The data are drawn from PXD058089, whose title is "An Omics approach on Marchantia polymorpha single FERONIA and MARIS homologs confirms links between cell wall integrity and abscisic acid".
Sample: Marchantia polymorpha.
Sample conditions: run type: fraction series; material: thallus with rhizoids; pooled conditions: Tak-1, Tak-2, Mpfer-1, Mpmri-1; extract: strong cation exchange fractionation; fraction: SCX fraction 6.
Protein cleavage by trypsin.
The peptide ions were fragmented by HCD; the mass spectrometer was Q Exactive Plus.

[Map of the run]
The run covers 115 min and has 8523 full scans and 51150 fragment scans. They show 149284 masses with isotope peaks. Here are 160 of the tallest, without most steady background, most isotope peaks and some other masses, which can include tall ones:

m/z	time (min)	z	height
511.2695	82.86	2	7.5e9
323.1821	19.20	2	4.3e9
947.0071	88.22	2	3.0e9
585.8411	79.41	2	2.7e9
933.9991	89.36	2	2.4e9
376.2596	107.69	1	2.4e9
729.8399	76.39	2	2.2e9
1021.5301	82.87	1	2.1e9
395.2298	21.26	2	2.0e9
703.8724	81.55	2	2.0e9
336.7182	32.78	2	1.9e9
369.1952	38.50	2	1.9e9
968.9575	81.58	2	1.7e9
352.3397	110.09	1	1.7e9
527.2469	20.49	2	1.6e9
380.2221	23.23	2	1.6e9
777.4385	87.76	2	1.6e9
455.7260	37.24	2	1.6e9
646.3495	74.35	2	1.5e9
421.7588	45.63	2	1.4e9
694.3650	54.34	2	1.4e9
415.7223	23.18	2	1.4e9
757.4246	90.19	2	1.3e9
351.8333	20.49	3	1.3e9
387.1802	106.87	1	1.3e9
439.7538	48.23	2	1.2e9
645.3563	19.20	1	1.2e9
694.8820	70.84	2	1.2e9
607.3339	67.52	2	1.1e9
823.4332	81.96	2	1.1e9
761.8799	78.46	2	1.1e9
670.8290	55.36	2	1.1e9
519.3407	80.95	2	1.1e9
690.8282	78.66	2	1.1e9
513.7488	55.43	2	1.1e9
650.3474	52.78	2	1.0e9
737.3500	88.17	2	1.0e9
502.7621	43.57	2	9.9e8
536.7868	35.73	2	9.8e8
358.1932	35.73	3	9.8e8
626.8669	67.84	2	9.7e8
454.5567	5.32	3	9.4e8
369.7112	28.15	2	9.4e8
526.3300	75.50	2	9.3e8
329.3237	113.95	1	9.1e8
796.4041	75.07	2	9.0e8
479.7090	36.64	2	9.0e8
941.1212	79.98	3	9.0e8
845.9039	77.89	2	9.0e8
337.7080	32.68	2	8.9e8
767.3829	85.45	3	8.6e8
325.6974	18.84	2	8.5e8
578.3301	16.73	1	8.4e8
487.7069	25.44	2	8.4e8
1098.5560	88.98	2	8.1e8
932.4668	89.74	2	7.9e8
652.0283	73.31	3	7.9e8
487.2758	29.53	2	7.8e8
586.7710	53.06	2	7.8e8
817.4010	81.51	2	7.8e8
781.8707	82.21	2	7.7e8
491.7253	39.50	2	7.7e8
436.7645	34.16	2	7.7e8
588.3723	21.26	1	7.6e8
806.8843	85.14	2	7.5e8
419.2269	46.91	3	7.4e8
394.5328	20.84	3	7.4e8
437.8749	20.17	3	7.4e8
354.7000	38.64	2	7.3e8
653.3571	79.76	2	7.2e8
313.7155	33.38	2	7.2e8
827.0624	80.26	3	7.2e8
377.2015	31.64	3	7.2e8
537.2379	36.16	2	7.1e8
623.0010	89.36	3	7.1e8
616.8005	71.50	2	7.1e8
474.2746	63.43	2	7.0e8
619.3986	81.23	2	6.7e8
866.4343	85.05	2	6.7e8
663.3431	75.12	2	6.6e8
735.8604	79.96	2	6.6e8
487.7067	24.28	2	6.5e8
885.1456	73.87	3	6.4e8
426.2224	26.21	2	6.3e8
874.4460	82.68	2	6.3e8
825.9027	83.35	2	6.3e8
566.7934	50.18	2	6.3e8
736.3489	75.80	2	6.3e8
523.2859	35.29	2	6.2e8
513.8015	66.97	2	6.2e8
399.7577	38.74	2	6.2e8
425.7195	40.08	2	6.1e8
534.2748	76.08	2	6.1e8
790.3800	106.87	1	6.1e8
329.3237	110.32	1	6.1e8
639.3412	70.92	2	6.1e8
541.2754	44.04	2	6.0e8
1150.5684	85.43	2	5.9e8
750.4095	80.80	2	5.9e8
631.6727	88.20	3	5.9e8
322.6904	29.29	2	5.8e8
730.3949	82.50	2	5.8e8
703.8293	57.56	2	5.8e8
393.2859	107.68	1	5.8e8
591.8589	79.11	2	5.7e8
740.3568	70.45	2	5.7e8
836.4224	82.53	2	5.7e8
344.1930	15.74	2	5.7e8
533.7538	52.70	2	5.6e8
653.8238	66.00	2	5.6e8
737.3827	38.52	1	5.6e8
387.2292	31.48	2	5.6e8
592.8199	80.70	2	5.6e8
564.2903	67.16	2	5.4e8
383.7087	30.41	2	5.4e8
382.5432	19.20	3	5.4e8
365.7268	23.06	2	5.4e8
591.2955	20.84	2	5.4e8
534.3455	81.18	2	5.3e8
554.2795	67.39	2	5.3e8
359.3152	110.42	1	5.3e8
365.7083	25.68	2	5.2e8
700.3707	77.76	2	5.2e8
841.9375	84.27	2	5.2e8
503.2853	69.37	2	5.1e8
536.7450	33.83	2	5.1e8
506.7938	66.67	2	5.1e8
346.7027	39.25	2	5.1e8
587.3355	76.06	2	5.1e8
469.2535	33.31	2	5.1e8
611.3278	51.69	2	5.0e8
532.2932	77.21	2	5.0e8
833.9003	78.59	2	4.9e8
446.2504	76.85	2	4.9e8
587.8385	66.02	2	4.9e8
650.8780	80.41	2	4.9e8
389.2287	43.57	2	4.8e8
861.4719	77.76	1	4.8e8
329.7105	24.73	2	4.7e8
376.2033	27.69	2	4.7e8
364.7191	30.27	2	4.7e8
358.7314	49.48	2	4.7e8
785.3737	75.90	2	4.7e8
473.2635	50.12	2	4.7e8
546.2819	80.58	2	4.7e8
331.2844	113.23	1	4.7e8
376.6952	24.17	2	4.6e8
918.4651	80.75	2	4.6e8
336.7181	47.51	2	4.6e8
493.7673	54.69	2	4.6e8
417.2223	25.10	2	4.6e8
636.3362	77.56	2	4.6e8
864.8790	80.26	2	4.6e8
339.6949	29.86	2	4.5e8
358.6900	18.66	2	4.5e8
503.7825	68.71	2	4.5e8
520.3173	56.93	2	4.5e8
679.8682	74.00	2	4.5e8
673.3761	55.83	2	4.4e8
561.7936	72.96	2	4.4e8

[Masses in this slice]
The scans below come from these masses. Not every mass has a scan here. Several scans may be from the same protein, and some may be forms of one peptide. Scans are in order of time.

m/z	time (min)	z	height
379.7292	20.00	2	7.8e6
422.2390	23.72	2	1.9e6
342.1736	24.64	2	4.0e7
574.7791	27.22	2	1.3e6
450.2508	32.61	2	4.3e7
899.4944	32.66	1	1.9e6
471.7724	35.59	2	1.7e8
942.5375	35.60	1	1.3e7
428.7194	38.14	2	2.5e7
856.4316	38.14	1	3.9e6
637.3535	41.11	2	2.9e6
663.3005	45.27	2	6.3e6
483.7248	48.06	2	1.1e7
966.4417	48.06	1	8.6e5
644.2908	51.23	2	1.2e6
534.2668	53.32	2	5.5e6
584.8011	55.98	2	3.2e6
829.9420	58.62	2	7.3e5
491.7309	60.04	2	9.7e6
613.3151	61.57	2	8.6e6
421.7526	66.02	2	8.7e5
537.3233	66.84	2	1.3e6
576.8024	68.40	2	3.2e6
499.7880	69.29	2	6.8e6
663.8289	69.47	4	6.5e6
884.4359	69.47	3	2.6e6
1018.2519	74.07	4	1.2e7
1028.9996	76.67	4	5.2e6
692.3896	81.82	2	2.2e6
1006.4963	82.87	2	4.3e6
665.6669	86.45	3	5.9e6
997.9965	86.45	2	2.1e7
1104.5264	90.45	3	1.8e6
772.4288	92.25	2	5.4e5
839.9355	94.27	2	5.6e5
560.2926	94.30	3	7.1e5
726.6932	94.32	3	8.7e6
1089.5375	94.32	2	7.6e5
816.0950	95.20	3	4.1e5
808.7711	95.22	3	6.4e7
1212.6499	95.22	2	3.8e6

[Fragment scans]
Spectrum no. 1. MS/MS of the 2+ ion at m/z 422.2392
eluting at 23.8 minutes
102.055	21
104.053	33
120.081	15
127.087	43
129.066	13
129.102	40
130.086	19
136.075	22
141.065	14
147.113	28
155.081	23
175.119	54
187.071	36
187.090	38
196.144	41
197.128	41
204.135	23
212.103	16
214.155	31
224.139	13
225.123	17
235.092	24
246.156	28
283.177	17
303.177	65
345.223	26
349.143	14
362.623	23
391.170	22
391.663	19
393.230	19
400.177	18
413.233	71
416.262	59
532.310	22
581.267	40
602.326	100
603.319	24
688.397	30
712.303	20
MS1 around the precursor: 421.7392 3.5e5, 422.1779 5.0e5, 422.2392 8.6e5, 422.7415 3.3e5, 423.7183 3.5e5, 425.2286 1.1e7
Proposed sequence: QLGEAVAR
Confidence in the match: high
Alternative assignments: n/a
Assignments: y1 (175.119); y2 (246.156); y3 (345.223); y4 (416.262); y6 (602.326); b2-H2O (224.139); b2-NH3 (225.123); a2 (214.155); precursor-H2O++ (413.233); imm. E (102.055)

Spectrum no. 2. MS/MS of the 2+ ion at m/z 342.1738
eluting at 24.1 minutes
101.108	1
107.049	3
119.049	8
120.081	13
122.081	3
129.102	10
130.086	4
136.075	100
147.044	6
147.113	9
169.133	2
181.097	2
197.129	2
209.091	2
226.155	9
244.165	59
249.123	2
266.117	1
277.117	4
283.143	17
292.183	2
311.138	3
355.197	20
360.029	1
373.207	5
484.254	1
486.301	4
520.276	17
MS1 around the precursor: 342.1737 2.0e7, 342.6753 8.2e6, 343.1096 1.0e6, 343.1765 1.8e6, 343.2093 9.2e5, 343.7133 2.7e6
Proposed sequence: not identified

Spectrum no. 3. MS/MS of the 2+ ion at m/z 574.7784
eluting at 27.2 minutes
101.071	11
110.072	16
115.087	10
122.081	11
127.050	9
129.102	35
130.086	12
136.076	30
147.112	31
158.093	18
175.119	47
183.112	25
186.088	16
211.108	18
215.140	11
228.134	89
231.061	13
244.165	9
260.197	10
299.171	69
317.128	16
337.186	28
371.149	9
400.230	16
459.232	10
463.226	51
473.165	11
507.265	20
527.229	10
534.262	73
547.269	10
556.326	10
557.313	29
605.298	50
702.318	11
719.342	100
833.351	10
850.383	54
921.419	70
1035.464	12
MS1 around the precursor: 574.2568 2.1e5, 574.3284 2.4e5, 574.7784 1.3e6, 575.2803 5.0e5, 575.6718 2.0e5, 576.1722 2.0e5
Proposed sequence: LNAMNAAGSSGR
Confidence in the match: high
Alternative assignments: n/a
Assignments: y1 (175.119); y5 (463.226); y6 (534.262); y7 (605.298); y8 (719.342); y9 (850.383); y10 (921.419); y11 (1035.464); b2 (228.134); b3 (299.171); y1-NH3 (158.093); y8-NH3 (702.318); y9-NH3 (833.351); b2-NH3 (211.108); b5-NH3 (527.229); internal NA (186.088); internal NAM (317.128)

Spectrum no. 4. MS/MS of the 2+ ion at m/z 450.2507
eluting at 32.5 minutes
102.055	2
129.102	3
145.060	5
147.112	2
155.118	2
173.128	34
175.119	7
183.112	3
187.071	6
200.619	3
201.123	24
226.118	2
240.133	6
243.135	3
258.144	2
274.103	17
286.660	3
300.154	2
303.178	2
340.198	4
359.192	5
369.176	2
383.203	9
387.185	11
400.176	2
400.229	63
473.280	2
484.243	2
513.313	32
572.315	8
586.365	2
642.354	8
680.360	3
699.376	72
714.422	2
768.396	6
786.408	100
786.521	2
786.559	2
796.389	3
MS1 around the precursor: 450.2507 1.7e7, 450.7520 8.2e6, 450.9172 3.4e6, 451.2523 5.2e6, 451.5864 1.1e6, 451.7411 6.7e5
Proposed sequence: ISGELPAGR
Confidence in the match: high
Alternative assignments: n/a
Assignments: y1 (175.119); y3 (303.178); y4 (400.229); y4++ (200.619); y5 (513.313); y6 (642.354); y7 (699.376); y8 (786.408); b2 (201.123); b3 (258.144); b4 (387.185); y4-NH3 (383.203); y8-H2O (768.396); b2-H2O (183.112); b3-H2O (240.133); b4-H2O (369.176); a2 (173.128); a4 (359.192); internal SG (145.060); internal GE (187.071); internal PAG (226.118); internal EL (243.135); internal SGE (274.103); internal GEL (300.154); imm. E (102.055)

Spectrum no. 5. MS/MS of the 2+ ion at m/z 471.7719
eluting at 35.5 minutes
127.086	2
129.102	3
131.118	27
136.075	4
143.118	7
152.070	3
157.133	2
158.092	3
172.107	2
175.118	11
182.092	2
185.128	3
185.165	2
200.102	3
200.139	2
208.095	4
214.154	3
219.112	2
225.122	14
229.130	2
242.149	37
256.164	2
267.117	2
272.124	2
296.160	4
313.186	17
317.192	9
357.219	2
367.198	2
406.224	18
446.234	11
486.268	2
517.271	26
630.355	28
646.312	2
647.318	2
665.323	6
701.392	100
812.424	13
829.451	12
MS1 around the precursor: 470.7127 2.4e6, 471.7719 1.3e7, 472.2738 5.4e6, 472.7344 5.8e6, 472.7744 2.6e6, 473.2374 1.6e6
Proposed sequence: IQALAEAAR
Confidence in the match: high
Alternative assignments: n/a
Assignments: y1 (175.118); y3 (317.192); y4 (446.234); y5 (517.271); y6 (630.355); y7 (701.392); y8 (829.451); b2 (242.149); b3 (313.186); y1-NH3 (158.092); y2-NH3 (229.130); y8-NH3 (812.424); y8-H2O++ (406.224); b2-NH3 (225.122); b3-NH3 (296.160); a2 (214.154); internal AL-CO (157.133); internal QA-CO (172.107); internal AL (185.128); internal QA (200.102); internal ALA (256.164); internal AEA (272.124)

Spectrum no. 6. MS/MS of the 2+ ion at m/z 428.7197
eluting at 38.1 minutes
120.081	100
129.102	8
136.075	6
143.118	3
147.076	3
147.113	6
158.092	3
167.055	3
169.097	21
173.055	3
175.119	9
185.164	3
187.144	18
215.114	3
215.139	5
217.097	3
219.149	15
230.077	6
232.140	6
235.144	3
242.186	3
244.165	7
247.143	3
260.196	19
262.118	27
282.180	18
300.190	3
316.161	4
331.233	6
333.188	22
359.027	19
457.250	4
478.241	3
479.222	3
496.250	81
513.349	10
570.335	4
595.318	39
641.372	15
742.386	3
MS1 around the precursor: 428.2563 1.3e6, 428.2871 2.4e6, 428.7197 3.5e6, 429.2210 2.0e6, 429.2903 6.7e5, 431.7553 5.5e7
Proposed sequence: GGFVYTGR
Confidence in the match: high
Alternative assignments: n/a
Assignments: y1 (175.119); y2 (232.140); y3 (333.188); y4 (496.250); y5 (595.318); y6 (742.386); b3 (262.118); y1-NH3 (158.092); y2-NH3 (215.114); y3-NH3 (316.161); y4-H2O (478.241); y4-NH3 (479.222); internal FV-CO (219.149); internal FV (247.143); imm. F (120.081); imm. Y (136.075)

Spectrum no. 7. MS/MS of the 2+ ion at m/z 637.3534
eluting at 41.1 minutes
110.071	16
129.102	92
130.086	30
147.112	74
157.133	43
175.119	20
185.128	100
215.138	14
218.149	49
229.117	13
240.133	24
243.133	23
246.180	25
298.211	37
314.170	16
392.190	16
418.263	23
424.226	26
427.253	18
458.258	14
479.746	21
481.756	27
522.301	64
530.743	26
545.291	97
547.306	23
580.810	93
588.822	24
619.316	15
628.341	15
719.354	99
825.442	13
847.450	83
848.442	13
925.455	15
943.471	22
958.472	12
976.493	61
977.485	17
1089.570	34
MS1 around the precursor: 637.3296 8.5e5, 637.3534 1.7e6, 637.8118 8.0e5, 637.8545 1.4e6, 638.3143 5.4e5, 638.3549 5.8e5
Proposed sequence: LALEKGDESLAK
Confidence in the match: high
Alternative assignments: n/a
Assignments: y1 (147.112); y2 (218.149); y4 (418.263); y5 (547.306); y7 (719.354); y8 (847.450); y8++ (424.226); y9 (976.493); y10 (1089.570); y10++ (545.291); y11++ (580.810); b2 (185.128); b3 (298.211); b4 (427.253); b9 (943.471); y1-H2O (129.102); y1-NH3 (130.086); y9-H2O (958.472); y9-H2O++ (479.746); b9-H2O (925.455); a2 (157.133); precursor-H2O++ (628.341); internal LE-CO (215.138); internal LE (243.133); internal ALE (314.170)

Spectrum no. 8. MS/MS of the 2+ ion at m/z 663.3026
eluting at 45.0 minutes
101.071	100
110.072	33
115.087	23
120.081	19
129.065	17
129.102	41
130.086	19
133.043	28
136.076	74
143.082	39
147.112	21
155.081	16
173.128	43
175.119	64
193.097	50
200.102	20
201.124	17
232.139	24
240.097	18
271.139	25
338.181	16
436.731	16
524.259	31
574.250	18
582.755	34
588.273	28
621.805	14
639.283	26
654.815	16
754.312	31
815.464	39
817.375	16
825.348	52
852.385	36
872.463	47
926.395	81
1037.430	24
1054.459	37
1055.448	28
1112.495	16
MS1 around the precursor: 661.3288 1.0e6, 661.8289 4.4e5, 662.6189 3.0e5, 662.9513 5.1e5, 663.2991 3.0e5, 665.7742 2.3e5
Proposed sequence: AAQQTADDWYR picked at isotope +1
Confidence in the match: high
Alternative assignments: n/a
Assignments: y1 (175.119); y2 (338.181); y3 (524.259); y4 (639.283); y5 (754.312); y6 (825.348); y7 (926.395); y8 (1054.459); b2 (143.082); b3 (271.139); y8-NH3 (1037.430); y9-H2O++ (582.755); a2 (115.087); internal AQ (200.102); imm. Q (101.071); imm. Y (136.076)

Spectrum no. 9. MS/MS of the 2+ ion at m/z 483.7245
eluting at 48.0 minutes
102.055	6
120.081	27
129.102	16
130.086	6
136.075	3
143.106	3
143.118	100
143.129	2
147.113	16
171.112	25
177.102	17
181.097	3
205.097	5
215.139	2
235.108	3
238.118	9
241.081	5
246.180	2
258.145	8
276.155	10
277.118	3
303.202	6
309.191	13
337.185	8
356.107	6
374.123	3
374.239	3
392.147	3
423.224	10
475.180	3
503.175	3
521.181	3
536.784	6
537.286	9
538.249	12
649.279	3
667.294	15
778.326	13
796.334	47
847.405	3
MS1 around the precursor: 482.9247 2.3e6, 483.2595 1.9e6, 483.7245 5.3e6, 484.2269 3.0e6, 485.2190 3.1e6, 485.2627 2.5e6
Proposed sequence: GLEEDFEK
Confidence in the match: high
Alternative assignments: n/a
Assignments: y1 (147.113); y2 (276.155); y3 (423.224); y4 (538.249); y5 (667.294); y6 (796.334); b2 (171.112); y1-H2O (129.102); y1-NH3 (130.086); y2-H2O (258.145); y5-H2O (649.279); y6-H2O (778.326); a2 (143.118); internal FE (277.118); internal EDF (392.147); imm. E (102.055); imm. F (120.081)

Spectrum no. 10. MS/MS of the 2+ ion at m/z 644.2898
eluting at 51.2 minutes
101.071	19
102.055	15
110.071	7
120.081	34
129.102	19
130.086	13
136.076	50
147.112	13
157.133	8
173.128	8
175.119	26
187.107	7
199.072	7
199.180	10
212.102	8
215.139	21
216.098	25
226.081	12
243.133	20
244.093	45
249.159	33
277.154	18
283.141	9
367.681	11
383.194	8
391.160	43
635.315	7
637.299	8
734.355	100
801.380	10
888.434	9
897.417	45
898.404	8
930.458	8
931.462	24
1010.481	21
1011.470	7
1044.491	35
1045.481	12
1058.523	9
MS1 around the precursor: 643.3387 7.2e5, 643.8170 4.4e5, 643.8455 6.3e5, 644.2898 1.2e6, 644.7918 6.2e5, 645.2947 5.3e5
Proposed sequence: NEFYPNAYNR
Confidence in the match: high
Alternative assignments: n/a
Assignments: y1 (175.119); y5 (637.299); y6 (734.355); y6++ (367.681); y7 (897.417); y8 (1044.491); b2 (244.093); b3 (391.160); b2-H2O (226.081); a2 (216.098); internal PN (212.102); internal PNA (283.141); imm. E (102.055); imm. F (120.081); imm. Y (136.076)

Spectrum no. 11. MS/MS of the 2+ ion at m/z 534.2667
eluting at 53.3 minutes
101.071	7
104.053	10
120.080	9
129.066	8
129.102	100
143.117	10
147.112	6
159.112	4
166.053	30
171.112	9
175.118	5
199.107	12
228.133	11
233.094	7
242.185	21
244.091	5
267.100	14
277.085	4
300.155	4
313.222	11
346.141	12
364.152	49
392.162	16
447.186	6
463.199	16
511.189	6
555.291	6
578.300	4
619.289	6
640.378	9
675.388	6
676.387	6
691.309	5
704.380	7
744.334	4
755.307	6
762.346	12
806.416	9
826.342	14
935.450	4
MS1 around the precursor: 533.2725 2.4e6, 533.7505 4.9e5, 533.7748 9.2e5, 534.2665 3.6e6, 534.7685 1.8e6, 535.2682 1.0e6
Proposed sequence: LKAPFM[Oxidation]PTM[Oxidation]
Confidence in the match: high
Alternative assignments: n/a
Assignments: y1 (166.053); y2 (267.100); y3 (364.152); y4 (511.189); y6 (755.307); y7 (826.342); b2 (242.185); b3 (313.222); b6 (704.380); y3-CH4SO (300.155); y3-H2O (346.141); y4-CH4SO (447.186); y6-CH4SO (691.309); y7-CH4SO (762.346); b6-CH4SO (640.378); a6 (676.387); internal PFM[Oxidation] (392.162); internal APFM[Oxidation] (463.199); imm. M (104.053); imm. F (120.080)

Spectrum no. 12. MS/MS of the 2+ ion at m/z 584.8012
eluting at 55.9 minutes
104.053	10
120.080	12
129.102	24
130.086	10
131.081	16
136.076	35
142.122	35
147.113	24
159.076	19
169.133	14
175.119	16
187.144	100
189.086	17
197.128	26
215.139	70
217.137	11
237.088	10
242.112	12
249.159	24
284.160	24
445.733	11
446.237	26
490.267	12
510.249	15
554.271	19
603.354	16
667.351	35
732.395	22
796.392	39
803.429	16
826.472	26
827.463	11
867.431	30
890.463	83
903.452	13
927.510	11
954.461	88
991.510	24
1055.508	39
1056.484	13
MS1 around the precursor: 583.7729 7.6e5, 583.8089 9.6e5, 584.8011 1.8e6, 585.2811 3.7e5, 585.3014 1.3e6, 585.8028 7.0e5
Proposed sequence: ITSAELM[Oxidation]M[Oxidation]LK
Confidence in the match: high
Alternative assignments: n/a
Assignments: y1 (147.113); y4 (554.271); y5 (667.351); y6 (796.392); y7 (867.431); y8 (954.461); y9 (1055.508); b2 (215.139); y1-H2O (129.102); y1-NH3 (130.086); y4-CH4SO (490.267); y5-CH4SO (603.354); y6-CH4SO (732.395); y7-CH4SO (803.429); y8-CH4SO (890.463); y9-CH4SO (991.510); b2-H2O (197.128); b3-H2O (284.160); a2 (187.144); internal SA-CO (131.081); internal SA (159.076); internal TS (189.086); imm. M (104.053)

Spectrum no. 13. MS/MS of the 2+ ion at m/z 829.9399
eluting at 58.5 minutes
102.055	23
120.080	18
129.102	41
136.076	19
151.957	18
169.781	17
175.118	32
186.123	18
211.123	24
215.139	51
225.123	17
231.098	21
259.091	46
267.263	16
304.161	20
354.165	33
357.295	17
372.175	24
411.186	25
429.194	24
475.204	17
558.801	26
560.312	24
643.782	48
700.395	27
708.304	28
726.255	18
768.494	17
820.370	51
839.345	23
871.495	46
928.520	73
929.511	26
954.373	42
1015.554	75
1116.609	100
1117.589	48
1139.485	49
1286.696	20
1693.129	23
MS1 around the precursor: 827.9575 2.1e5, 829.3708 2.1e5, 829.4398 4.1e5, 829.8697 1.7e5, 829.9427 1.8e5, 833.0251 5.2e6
Proposed sequence: EELGITSGPTIDAAKR picked at isotope +1
Confidence in the match: high
Alternative assignments: n/a
Assignments: y1 (175.118); y5 (560.312); y8 (871.495); y9 (928.520); y10 (1015.554); y11++ (558.801); y13 (1286.696); y14++ (700.395); b2 (259.091); b3 (372.175); b4 (429.194); b3-H2O (354.165); b4-H2O (411.186); a1 (102.055); a2 (231.098); internal IT (215.139)

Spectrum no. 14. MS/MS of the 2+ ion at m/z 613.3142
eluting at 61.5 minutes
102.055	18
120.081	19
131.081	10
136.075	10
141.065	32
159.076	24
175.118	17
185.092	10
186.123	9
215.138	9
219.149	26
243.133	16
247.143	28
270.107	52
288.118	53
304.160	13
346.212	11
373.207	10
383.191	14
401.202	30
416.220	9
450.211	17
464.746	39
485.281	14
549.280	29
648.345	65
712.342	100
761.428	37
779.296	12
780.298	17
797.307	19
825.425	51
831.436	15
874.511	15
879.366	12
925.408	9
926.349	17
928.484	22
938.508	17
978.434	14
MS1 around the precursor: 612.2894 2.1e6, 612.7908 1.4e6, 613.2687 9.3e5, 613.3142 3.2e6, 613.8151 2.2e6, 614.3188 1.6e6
Proposed sequence: GTELIYVM[Oxidation]AGR
Confidence in the match: high
Alternative assignments: n/a
Assignments: y1 (175.118); y4 (450.211); y5 (549.280); y6 (712.342); y7 (825.425); y8 (938.508); b2 (159.076); b3 (288.118); b4 (401.202); y5-CH4SO (485.281); y6-CH4SO (648.345); y7-CH4SO (761.428); y8-CH4SO (874.511); b2-H2O (141.065); b3-H2O (270.107); b4-H2O (383.191); a2 (131.081); a4 (373.207); internal EL-CO (215.138); internal EL (243.133); imm. E (102.055); imm. Y (136.075)

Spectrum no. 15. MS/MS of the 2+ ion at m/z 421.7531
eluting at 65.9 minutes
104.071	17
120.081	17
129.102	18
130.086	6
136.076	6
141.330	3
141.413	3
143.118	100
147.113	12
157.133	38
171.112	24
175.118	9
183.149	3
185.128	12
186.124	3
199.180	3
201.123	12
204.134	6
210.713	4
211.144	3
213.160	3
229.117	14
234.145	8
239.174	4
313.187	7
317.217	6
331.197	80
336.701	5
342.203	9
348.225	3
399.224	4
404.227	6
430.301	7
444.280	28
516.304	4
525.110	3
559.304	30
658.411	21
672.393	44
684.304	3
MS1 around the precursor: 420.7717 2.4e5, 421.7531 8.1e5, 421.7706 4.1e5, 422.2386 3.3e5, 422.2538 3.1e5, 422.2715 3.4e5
Proposed sequence: GLLDIPSK
Confidence in the match: high
Alternative assignments: n/a
Assignments: y1 (147.113); y2 (234.145); y3 (331.197); y4 (444.280); y5 (559.304); y6 (672.393); y6++ (336.701); b2 (171.112); b4 (399.224); y1-H2O (129.102); y1-NH3 (130.086); y3-H2O (313.187); a2 (143.118); internal IP-CO (183.149); internal LD-CO (201.123); internal IP (211.144); internal LD (229.117); internal LLD (342.203)

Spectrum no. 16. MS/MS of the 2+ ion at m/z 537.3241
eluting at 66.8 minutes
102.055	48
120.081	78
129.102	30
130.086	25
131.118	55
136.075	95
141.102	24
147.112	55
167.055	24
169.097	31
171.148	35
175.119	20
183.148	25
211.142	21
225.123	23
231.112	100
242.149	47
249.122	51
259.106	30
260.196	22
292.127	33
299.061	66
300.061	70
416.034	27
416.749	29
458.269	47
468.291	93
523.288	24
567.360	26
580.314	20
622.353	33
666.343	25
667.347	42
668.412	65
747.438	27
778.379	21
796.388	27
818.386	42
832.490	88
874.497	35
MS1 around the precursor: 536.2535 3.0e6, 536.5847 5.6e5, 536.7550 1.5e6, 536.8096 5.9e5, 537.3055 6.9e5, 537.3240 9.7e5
Proposed sequence: LQPIVTFQK
Confidence in the match: medium
Alternative assignments: n/a
Assignments: y1 (147.112); y4 (523.288); y5 (622.353); y7 (832.490); y7++ (416.749); b2 (242.149); y1-H2O (129.102); y1-NH3 (130.086); b2-NH3 (225.123); imm. F (120.081)

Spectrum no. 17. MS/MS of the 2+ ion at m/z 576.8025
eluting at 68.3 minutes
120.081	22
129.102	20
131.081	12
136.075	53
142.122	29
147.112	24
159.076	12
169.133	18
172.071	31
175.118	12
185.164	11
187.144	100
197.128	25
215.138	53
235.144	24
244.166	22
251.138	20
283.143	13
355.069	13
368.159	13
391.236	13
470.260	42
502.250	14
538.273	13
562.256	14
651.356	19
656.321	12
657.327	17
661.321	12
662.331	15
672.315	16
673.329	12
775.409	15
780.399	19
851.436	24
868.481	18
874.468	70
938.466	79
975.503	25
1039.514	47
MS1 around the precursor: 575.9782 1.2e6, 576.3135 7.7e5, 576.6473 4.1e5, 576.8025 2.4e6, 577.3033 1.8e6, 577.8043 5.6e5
Compared with scan 12, this peptide measures about 16.00 Da lighter. The peaks in common include scan 12's b2 and y1. Shifted by that mass: scan 12's y4 to 538.273, y5 to 651.356, y6 to 780.399, y7 to 851.436, y8 to 938.466.
Proposed sequence: ITSAELM[Oxidation]MLK
Confidence in the match: fairly high
Alternative assignments: ITSAELMM[Oxidation]LK (very low)
Assignments, assuming the first: y1 (147.112); y3 (391.236); y4 (538.273); y5 (651.356); y6 (780.399); y7 (851.436); y8 (938.466); y9 (1039.514); b2 (215.138); b5 (502.250); y1-H2O (129.102); y8-CH4SO (874.468); b2-H2O (197.128); a2 (187.144); internal SA-CO (131.081); internal SA (159.076)

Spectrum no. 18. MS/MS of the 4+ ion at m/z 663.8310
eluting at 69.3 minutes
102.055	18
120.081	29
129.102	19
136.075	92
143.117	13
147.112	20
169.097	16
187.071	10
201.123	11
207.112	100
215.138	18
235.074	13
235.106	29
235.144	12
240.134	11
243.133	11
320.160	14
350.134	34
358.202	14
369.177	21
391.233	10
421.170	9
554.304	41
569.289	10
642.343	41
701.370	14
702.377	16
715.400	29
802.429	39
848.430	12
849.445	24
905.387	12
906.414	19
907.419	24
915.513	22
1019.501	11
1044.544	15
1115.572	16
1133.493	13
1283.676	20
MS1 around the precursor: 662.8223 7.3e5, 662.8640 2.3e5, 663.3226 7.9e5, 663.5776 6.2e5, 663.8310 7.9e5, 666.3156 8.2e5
Proposed sequence: AYDAAGGKEEFVEPAAELSPEDVKK picked at isotope +2
Confidence in the match: fairly high
Alternative assignments: n/a
Assignments: y1 (147.112); y6 (715.400); y6++ (358.202); y7 (802.429); y8 (915.513); y9 (1044.544); y12 (1283.676); y12++ (642.343); b2 (235.106); b3 (350.134); b4 (421.170); y1-H2O (129.102); a2 (207.112); internal PA (169.097); internal DA (187.071); internal LS (201.123); internal EL-CO (215.138); internal PAA (240.134); internal EL (243.133); internal EPAA (369.177); internal PEDVK (569.289); imm. E (102.055); imm. F (120.081); imm. Y (136.075)

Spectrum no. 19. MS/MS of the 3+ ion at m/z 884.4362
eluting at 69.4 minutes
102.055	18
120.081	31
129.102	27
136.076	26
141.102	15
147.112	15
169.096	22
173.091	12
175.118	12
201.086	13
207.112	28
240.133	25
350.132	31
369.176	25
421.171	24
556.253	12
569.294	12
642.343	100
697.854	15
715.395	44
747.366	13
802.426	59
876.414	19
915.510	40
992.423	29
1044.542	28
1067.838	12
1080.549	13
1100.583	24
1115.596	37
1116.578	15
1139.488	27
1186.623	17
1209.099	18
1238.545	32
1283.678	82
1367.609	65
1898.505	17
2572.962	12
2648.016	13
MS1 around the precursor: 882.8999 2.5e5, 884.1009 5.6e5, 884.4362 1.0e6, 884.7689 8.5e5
Proposed sequence: AYDAAGGKEEFVEPAAELSPEDVKK picked at isotope +1
Confidence in the match: high
Alternative assignments: n/a
Assignments: y1 (147.112); y6 (715.395); y7 (802.426); y8 (915.510); y9 (1044.542); y10 (1115.596); y11 (1186.623); y12 (1283.678); y12++ (642.343); b3 (350.132); b4 (421.171); b10 (992.423); b11 (1139.488); b13 (1367.609); y1-H2O (129.102); y13-H2O++ (697.854); a2 (207.112); internal PA-CO (141.102); internal PA (169.096); internal AE-CO (173.091); internal AE (201.086); internal PAA (240.133); internal EPAA (369.176); imm. E (102.055); imm. F (120.081); imm. Y (136.076)

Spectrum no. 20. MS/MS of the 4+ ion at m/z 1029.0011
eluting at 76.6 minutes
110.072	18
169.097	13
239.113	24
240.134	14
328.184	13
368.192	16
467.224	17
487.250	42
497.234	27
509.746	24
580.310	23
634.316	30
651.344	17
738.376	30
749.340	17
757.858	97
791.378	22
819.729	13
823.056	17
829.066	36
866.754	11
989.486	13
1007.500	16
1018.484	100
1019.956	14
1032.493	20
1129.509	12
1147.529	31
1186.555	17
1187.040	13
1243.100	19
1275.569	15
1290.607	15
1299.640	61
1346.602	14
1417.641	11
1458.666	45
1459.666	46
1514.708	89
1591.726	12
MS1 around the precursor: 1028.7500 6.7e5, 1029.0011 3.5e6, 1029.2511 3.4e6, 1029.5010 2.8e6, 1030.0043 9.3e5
Proposed sequence: no reliable match

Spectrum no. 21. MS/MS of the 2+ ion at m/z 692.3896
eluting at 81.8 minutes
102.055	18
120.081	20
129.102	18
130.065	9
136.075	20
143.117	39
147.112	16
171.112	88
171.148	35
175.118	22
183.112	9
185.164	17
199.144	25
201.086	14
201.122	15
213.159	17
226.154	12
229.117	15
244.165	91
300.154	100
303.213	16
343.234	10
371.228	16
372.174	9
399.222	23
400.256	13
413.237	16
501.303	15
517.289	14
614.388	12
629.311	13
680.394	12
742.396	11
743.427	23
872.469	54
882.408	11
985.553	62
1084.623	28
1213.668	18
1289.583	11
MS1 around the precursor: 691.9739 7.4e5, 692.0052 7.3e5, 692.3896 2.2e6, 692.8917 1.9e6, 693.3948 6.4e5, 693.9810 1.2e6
Proposed sequence: VAEVLEEITGVPK
Confidence in the match: high
Alternative assignments: n/a
Assignments: y1 (147.112); y2 (244.165); y3 (343.234); y4 (400.256); y5 (501.303); y6 (614.388); y7 (743.427); y8 (872.469); y9 (985.553); y10 (1084.623); y11 (1213.668); b2 (171.112); b3 (300.154); b4 (399.222); y1-H2O (129.102); y2-H2O (226.154); a2 (143.117); a4 (371.228); internal VL-CO (185.164); internal AE (201.086); internal EV-CO (201.122); internal VL (213.159); internal EV (229.117); internal LEE (372.174); internal AEVL (413.237); imm. E (102.055)

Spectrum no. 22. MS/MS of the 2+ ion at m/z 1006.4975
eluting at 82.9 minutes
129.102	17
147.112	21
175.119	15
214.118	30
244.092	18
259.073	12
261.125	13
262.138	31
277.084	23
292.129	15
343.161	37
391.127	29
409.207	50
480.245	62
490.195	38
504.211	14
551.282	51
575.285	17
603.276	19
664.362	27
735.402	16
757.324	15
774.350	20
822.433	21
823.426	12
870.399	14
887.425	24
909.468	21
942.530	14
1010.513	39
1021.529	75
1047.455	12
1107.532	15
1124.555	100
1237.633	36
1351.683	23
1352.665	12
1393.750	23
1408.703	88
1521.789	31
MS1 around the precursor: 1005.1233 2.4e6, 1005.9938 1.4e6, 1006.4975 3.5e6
Proposed sequence: VNEM[Oxidation]LGNINTSSALAAFDK picked at isotope +1
Confidence in the match: high
Alternative assignments: n/a
Assignments: y1 (147.112); y2 (262.138); y3 (409.207); y4 (480.245); y5 (551.282); y6 (664.362); y7 (735.402); y8 (822.433); y9 (909.468); y10 (1010.513); y11 (1124.555); y12 (1237.633); y13 (1351.683); y14 (1408.703); y15 (1521.789); b2 (214.118); b3 (343.161); b4 (490.195); b5 (603.276); b7 (774.350); b8 (887.425); y1-H2O (129.102); y11-NH3 (1107.532); b7-NH3 (757.324); b8-CH4SO (823.426); b8-NH3 (870.399); a5 (575.285); internal NE (244.092); internal EM[Oxidation]-H2O (259.073); internal M[Oxidation]L (261.125); internal EM[Oxidation] (277.084); internal NEM[Oxidation] (391.127); internal NEM[Oxidation]L (504.211)

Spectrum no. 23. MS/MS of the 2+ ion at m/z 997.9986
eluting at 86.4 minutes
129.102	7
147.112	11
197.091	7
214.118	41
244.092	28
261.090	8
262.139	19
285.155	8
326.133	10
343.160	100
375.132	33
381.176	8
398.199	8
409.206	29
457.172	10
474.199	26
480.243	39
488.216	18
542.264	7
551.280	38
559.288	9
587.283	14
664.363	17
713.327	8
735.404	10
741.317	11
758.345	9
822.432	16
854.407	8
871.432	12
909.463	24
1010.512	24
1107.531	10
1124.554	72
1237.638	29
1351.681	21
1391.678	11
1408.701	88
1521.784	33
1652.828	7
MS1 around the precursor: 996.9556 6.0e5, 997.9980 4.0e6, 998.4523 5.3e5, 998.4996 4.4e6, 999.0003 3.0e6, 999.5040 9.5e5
Proposed sequence: VNEMLGNINTSSALAAFDK
Confidence in the match: high
Alternative assignments: n/a
Assignments: y1 (147.112); y2 (262.139); y3 (409.206); y4 (480.243); y5 (551.280); y6 (664.363); y7 (735.404); y8 (822.432); y9 (909.463); y10 (1010.512); y11 (1124.554); y12 (1237.638); y13 (1351.681); y14 (1408.701); y15 (1521.784); y16 (1652.828); b2 (214.118); b3 (343.160); b4 (474.199); b5 (587.283); b7 (758.345); b8 (871.432); y1-H2O (129.102); y11-NH3 (1107.531); y14-NH3 (1391.678); b2-NH3 (197.091); b3-NH3 (326.133); b4-NH3 (457.172); b7-NH3 (741.317); b8-NH3 (854.407); a5 (559.288); internal NE (244.092); internal EM (261.090); internal LGN (285.155); internal NEM (375.132); internal NEML (488.216)

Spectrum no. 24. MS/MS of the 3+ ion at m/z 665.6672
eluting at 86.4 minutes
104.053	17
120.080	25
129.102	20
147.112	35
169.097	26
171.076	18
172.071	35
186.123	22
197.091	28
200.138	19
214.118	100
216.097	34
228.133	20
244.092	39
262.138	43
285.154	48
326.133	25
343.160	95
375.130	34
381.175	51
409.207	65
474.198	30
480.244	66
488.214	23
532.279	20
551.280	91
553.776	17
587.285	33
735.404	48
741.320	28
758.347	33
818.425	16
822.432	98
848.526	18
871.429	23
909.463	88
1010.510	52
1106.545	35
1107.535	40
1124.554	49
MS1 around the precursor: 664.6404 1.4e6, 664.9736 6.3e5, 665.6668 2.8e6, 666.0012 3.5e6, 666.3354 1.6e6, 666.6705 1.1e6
The same neutral mass as scan 23, in a different charge state and at about the same time. Recurring here: that scan's y3, y4, y5, y7, y8, y9, y10 and y11.
Proposed sequence: VNEMLGNINTSSALAAFDK
Confidence in the match: high
Alternative assignments: n/a
Assignments: y1 (147.112); y2 (262.138); y3 (409.207); y4 (480.244); y5 (551.280); y7 (735.404); y8 (822.432); y9 (909.463); y10 (1010.510); y11 (1124.554); b2 (214.118); b3 (343.160); b4 (474.198); b5 (587.285); b7 (758.347); b8 (871.429); y1-H2O (129.102); y11-H2O (1106.545); y11-NH3 (1107.535); y11-H2O++ (553.776); b2-NH3 (197.091); b3-NH3 (326.133); b7-NH3 (741.320); a2 (186.123); internal GN (172.071); internal NI-CO (200.138); internal NT (216.097); internal NI (228.133); internal NE (244.092); internal LGN (285.154); internal NEM (375.130); internal NEML (488.214); imm. M (104.053); imm. F (120.080)

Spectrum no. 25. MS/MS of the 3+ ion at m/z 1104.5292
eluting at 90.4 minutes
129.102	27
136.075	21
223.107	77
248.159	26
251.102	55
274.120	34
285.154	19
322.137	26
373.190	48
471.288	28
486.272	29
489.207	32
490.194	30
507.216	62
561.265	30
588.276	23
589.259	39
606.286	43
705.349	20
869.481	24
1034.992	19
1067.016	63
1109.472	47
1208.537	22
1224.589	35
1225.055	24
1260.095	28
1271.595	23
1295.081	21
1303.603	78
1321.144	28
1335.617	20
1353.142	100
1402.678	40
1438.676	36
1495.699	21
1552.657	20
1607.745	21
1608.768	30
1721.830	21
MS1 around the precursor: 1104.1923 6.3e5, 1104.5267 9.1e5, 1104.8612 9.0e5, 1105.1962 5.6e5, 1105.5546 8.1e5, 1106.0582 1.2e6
Proposed sequence: SYANAVVSAAEDPEKLLDQTVNEM[Oxidation]NEDLTK picked at isotope +1
Confidence in the match: fairly high
Alternative assignments: n/a
Assignments: y2 (248.159); y9 (1109.472); y10 (1208.537); y13 (1552.657); y18++ (1067.016); y22++ (1260.095); y23++ (1303.603); y24++ (1353.142); y25++ (1402.678); b2 (251.102); b3 (322.137); b5 (507.216); b6 (606.286); b7 (705.349); y1-H2O (129.102); y23-NH3++ (1295.081); y24-CH4SO++ (1321.144); b5-H2O (489.207); b5-NH3 (490.194); b6-H2O (588.276); b6-NH3 (589.259); a2 (223.107); internal NAV (285.154); imm. Y (136.075)

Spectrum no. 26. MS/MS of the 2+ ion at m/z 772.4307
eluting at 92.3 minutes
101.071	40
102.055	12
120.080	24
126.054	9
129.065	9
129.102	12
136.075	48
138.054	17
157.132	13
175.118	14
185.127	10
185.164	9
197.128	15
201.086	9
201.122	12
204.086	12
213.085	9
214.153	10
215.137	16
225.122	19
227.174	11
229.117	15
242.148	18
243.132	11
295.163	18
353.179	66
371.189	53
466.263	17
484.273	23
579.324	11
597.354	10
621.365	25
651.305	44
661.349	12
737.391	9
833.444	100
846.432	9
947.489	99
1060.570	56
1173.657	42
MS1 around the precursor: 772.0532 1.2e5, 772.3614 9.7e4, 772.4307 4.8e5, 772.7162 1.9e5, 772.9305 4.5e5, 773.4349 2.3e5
Proposed sequence: ELQLLNPDSLVFR
Confidence in the match: high
Alternative assignments: n/a
Assignments: y1 (175.118); y5 (621.365); y7 (833.444); y8 (947.489); y9 (1060.570); y10 (1173.657); b2 (243.132); b3 (371.189); b4 (484.273); b5 (597.354); b2-H2O (225.122); b3-H2O (353.179); b4-H2O (466.263); a1 (102.055); a2 (215.137); internal SL (201.122); internal PD (213.085); internal LQ-CO (214.153); internal LL (227.174); internal LQ (242.148); imm. Q (101.071); imm. F (120.080)

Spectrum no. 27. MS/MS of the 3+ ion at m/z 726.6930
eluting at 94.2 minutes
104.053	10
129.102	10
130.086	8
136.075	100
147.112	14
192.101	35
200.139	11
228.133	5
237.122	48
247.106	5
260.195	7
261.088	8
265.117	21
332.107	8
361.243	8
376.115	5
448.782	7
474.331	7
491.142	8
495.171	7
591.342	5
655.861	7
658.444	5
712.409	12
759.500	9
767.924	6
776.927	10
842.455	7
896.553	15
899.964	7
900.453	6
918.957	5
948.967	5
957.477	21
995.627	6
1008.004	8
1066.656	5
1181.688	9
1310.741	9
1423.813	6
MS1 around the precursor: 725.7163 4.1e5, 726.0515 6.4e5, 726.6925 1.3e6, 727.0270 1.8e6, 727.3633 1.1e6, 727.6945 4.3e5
Proposed sequence: YTDDMELEDAVHTAILTLK
Confidence in the match: high
Alternative assignments: n/a
Assignments: y1 (147.112); y2 (260.195); y3 (361.243); y4 (474.331); y6 (658.444); y7 (759.500); y8 (896.553); y8++ (448.782); y9 (995.627); y10 (1066.656); y11 (1181.688); y11++ (591.342); y12 (1310.741); y12++ (655.861); y13 (1423.813); y13++ (712.409); y14++ (776.927); y15++ (842.455); y16++ (899.964); y17++ (957.477); y18++ (1008.004); b2 (265.117); b4 (495.171); y1-H2O (129.102); y1-NH3 (130.086); y14-H2O++ (767.924); y17-NH3++ (948.967); b2-H2O (247.106); a2 (237.122); internal ME (261.088); internal TDD (332.107); internal DME (376.115); internal DDME (491.142); imm. M (104.053); imm. Y (136.075)

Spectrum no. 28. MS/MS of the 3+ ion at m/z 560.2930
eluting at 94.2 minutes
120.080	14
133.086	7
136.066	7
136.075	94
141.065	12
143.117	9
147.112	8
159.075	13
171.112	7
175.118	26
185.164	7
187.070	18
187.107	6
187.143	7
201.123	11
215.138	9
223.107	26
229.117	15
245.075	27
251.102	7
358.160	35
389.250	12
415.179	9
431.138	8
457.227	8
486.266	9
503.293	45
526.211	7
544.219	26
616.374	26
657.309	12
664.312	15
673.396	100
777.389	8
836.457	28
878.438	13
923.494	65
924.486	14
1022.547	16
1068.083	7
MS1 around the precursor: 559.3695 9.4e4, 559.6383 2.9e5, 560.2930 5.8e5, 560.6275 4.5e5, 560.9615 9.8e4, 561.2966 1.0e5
Proposed sequence: ADIDEIVSYGLNTIR
Confidence in the match: high
Alternative assignments: n/a
Assignments: y1 (175.118); y3 (389.250); y4 (503.293); y5 (616.374); y6 (673.396); y7 (836.457); y8 (923.494); y9 (1022.547); b2 (187.070); b4 (415.179); b5 (544.219); b6 (657.309); y4-NH3 (486.266); b5-H2O (526.211); a2 (159.075); internal GL-CO (143.117); internal GL (171.112); internal VS (187.107); internal TI-CO (187.143); internal DI-CO (201.123); internal TI (215.138); internal SY-CO (223.107); internal DI (229.117); internal DE (245.075); internal SY (251.102); internal IDE (358.160); internal DEIV (457.227); imm. Y (136.075)

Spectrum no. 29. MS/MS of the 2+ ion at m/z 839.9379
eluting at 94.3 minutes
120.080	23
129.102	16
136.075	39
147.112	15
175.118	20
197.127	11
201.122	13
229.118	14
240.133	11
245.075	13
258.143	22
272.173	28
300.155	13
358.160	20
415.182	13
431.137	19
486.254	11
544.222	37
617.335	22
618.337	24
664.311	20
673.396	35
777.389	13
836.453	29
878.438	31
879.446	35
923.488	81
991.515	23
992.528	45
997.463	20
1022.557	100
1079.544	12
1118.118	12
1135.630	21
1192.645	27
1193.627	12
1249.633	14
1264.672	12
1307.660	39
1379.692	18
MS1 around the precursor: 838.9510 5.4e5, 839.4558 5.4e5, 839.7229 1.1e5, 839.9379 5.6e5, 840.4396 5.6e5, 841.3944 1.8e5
Same neutral mass as scan 28, in a different charge state and at about the same time. Recurring here: that scan's b4, b5, y1, y6, y7, y8 and y9.
Proposed sequence: ADIDEIVSYGLNTIR
Confidence in the match: high
Alternative assignments: n/a
Assignments: y1 (175.118); y6 (673.396); y7 (836.453); y8 (923.488); y9 (1022.557); y10 (1135.630); y11 (1264.672); y12 (1379.692); b3 (300.155); b4 (415.182); b5 (544.222); internal DI-CO (201.122); internal DI (229.118); internal DE (245.075); internal IDE (358.160); imm. Y (136.075)
Probable second peptide in the scan: VGTLDSLLTLSDDLSK (2+, m/z 838.95): y1 (147.112); b3 (258.143); b5 (486.254); y6 (664.311); y7 (777.389); y8 (878.438)

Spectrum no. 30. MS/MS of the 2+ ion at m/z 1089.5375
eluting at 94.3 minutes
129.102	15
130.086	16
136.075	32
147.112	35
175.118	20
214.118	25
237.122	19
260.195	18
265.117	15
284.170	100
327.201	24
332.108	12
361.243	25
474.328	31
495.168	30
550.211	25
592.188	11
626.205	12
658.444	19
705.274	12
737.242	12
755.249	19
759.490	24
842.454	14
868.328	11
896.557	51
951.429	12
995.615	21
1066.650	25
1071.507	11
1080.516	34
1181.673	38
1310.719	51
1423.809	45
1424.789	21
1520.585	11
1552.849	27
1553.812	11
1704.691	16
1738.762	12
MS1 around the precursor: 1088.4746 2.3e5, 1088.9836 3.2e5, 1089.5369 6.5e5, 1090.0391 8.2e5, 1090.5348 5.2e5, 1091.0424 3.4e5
Same neutral mass as scan 27, at another charge and at about the same time. The peaks in common include scan 27's y7, y8, y9, y10, y11, y12, y13 and y15++.
Proposed sequence: YTDDMELEDAVHTAILTLK
Confidence in the match: high
Alternative assignments: n/a
Assignments: y1 (147.112); y2 (260.195); y3 (361.243); y4 (474.328); y6 (658.444); y7 (759.490); y8 (896.557); y9 (995.615); y10 (1066.650); y11 (1181.673); y12 (1310.719); y13 (1423.809); y14 (1552.849); y15++ (842.454); b2 (265.117); b4 (495.168); b5 (626.205); b6 (755.249); b7 (868.328); b13 (1520.585); y1-H2O (129.102); y1-NH3 (130.086); b6-H2O (737.242); a2 (237.122); precursor-H2O++ (1080.516); internal TDD (332.108); imm. Y (136.075)

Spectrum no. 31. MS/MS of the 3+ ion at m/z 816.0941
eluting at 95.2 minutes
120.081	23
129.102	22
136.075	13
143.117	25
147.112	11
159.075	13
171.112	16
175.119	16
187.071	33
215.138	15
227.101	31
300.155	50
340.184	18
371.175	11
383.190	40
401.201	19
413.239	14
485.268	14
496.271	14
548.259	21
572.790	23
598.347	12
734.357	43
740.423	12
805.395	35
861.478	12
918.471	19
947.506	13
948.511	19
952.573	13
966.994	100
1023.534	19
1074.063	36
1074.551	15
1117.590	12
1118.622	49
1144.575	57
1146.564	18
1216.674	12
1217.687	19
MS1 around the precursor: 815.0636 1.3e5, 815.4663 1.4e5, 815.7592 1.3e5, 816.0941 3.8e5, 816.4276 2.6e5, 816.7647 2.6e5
Proposed sequence: DALTLPATTTDEDKLVLYGLFK plus a sodium ion in place of a proton (+21.982 Da), site not determined
Confidence in the match: low
Alternative assignments: n/a
Assignments: y1 (147.112); y6 (740.423); y8 (952.573); y10 (1217.687); y16++ (918.471); y17++ (966.994); y18++ (1023.534); y19++ (1074.063); b2 (187.071); b3 (300.155); b4 (401.201); y1-H2O (129.102); b4-H2O (383.190); b5-H2O (496.271); a2 (159.075); internal GL-CO (143.117); internal GL (171.112); internal LT (215.138); imm. F (120.081); imm. Y (136.075)

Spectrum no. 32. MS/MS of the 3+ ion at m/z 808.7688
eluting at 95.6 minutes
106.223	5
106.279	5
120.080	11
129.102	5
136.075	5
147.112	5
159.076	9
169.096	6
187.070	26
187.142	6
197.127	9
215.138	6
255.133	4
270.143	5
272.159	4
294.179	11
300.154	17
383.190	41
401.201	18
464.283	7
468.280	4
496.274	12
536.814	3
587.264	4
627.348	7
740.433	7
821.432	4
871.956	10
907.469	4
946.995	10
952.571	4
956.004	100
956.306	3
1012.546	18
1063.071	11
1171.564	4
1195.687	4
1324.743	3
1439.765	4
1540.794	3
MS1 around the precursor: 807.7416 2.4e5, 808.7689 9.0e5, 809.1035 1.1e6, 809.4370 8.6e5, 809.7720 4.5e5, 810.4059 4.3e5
Proposed sequence: DALTLPATTTDEDKLVLYGLFK
Confidence in the match: high
Alternative assignments: n/a
Assignments: y1 (147.112); y2 (294.179); y4 (464.283); y5 (627.348); y6 (740.433); y8 (952.571); y10 (1195.687); y11 (1324.743); y12 (1439.765); y14++ (821.432); y15++ (871.956); y16++ (907.469); y17++ (956.004); y18++ (1012.546); y19++ (1063.071); b2 (187.070); b3 (300.154); b4 (401.201); y1-H2O (129.102); y8-NH3++ (468.280); y17-H2O++ (946.995); b4-H2O (383.190); b5-H2O (496.274); a2 (159.076); a3 (272.159); internal PA (169.096); internal LT-CO (187.142); internal LT-H2O (197.127); internal LT (215.138); internal PAT (270.143); internal PATTTD (587.264); imm. F (120.080); imm. Y (136.075)

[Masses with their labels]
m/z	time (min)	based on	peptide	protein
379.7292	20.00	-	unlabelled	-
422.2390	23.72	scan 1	QLGEAVAR	COR domain-containing protein (A0AAF6AUR5)
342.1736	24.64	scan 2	unlabelled	-
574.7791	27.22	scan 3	LNAMNAAGSSGR	COR domain-containing protein (A0AAF6AUR5)
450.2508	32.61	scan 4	ISGELPAGR	Membrane-associated 30 kDa protein, chloroplastic (A0AAF6BKH2)
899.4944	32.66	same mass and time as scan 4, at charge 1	ISGELPAGR	Membrane-associated 30 kDa protein, chloroplastic (A0AAF6BKH2)
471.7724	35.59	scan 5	IQALAEAAR	Large ribosomal subunit protein uL18c (A0AAF6BPX2)
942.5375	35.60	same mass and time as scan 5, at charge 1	IQALAEAAR	Large ribosomal subunit protein uL18c (A0AAF6BPX2)
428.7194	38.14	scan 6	GGFVYTGR	Large ribosomal subunit protein uL18c (A0AAF6BPX2)
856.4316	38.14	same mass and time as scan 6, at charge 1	GGFVYTGR	Large ribosomal subunit protein uL18c (A0AAF6BPX2)
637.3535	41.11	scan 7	LALEKGDESLAK	Membrane-associated 30 kDa protein, chloroplastic (A0AAF6BKH2)
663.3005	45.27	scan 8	AAQQTADDWYR picked at isotope +1	Membrane-associated 30 kDa protein, chloroplastic (A0AAF6BKH2)
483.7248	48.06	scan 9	GLEEDFEK	ACB domain-containing protein (A0AAF6BXE6)
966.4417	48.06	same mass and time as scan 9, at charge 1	GLEEDFEK	ACB domain-containing protein (A0AAF6BXE6)
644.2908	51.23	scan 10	NEFYPNAYNR	glucan 1,3-beta-glucosidase (A0A2R6W1Y7)
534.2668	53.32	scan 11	LKAPFM[Oxidation]PTM[Oxidation]	Germin-like protein (A0A176VS87)
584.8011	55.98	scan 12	ITSAELM[Oxidation]M[Oxidation]LK	Germin-like protein (A0A176VS87)
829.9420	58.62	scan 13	EELGITSGPTIDAAKR picked at isotope +1	Large ribosomal subunit protein uL18c (A0AAF6BPX2)
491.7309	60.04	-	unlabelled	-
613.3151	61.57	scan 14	GTELIYVM[Oxidation]AGR	Germin-like protein (A0A176VS87)
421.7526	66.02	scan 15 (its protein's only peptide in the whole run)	GLLDIPSK	Uncharacterized protein (A0A176VQI8) (rests on one peptide)
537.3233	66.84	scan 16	LQPIVTFQK (uncertain)	COR domain-containing protein (A0AAF6AUR5), if the peptide is right
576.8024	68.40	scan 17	ITSAELM[Oxidation]MLK (site uncertain)	Germin-like protein (A0A176VS87)
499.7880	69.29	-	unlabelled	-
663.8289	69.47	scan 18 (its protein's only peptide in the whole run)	AYDAAGGKEEFVEPAAELSPEDVKK picked at isotope +2	Sugar phosphate transporter domain-containing protein (A0AAF6APJ1) (rests on one peptide)
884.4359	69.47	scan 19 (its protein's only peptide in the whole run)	AYDAAGGKEEFVEPAAELSPEDVKK picked at isotope +1	Sugar phosphate transporter domain-containing protein (A0AAF6APJ1) (rests on one peptide)
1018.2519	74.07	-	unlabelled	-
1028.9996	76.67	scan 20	unlabelled	-
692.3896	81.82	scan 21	VAEVLEEITGVPK	COR domain-containing protein (A0AAF6AUR5)
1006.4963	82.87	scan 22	VNEM[Oxidation]LGNINTSSALAAFDK picked at isotope +1	Membrane-associated 30 kDa protein, chloroplastic (A0AAF6BKH2)
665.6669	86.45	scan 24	VNEMLGNINTSSALAAFDK	Membrane-associated 30 kDa protein, chloroplastic (A0AAF6BKH2)
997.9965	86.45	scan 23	VNEMLGNINTSSALAAFDK	Membrane-associated 30 kDa protein, chloroplastic (A0AAF6BKH2)
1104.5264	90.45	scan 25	SYANAVVSAAEDPEKLLDQTVNEM[Oxidation]NEDLTK picked at isotope +1	Membrane-associated 30 kDa protein, chloroplastic (A0AAF6BKH2)
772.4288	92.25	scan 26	ELQLLNPDSLVFR	COR domain-containing protein (A0AAF6AUR5)
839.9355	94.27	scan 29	ADIDEIVSYGLNTIR	glucan 1,3-beta-glucosidase (A0A2R6W1Y7)
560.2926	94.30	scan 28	ADIDEIVSYGLNTIR	glucan 1,3-beta-glucosidase (A0A2R6W1Y7)
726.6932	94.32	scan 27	YTDDMELEDAVHTAILTLK	Proteasome subunit alpha type (A0A176VMP1)
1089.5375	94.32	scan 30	YTDDMELEDAVHTAILTLK	Proteasome subunit alpha type (A0A176VMP1)
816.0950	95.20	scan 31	DALTLPATTTDEDKLVLYGLFK and a sodium ion in place of a proton (+21.982 Da), position not fixed by the fragments (only a guess)	ACB domain-containing protein (A0AAF6BXE6), if the peptide is right
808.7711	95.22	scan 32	DALTLPATTTDEDKLVLYGLFK	ACB domain-containing protein (A0AAF6BXE6)
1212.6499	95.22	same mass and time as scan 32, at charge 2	DALTLPATTTDEDKLVLYGLFK	ACB domain-containing protein (A0AAF6BXE6)

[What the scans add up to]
- Scans 1, 3, 21 and 26: 4 peptides of COR domain-containing protein (Mp_1g27080, A0AAF6AUR5). These scans cover residues 77-88, 389-396, 483-495 and 1342-1354 of its 1638 residues. Scan 16 may belong here too.
- Scans 4, 7, 8, 22, 23, 24 and 25: 5 peptides of Membrane-associated 30 kDa protein, chloroplastic (Mp_5g20680, A0AAF6BKH2). These scans cover residues 113-142, 163-173, 177-188, 252-270 and 323-331 of its 364 residues.
- Scans 5, 6 and 13: 3 peptides of Large ribosomal subunit protein uL18c (Mp_6g08500, A0AAF6BPX2). These scans cover residues 127-142 and 164-180 of its 186 residues.
- Scans 9 and 32: 2 peptides of ACB domain-containing protein (Mp_7g08430, A0AAF6BXE6). These scans cover residues 2-9 and 13-34 of its 85 residues. Scan 31 may belong here too.
- Scans 10, 28 and 29: 2 peptides of glucan 1,3-beta-glucosidase (MARPO_0180s0004, A0A2R6W1Y7). These scans cover residues 88-102 and 220-229 of its 403 residues.
- Scans 11, 12, 14 and 17: 3 peptides of Germin-like protein (AXG93_1953s1310, A0A176VS87). These scans cover residues 127-137 and 215-231 of its 231 residues.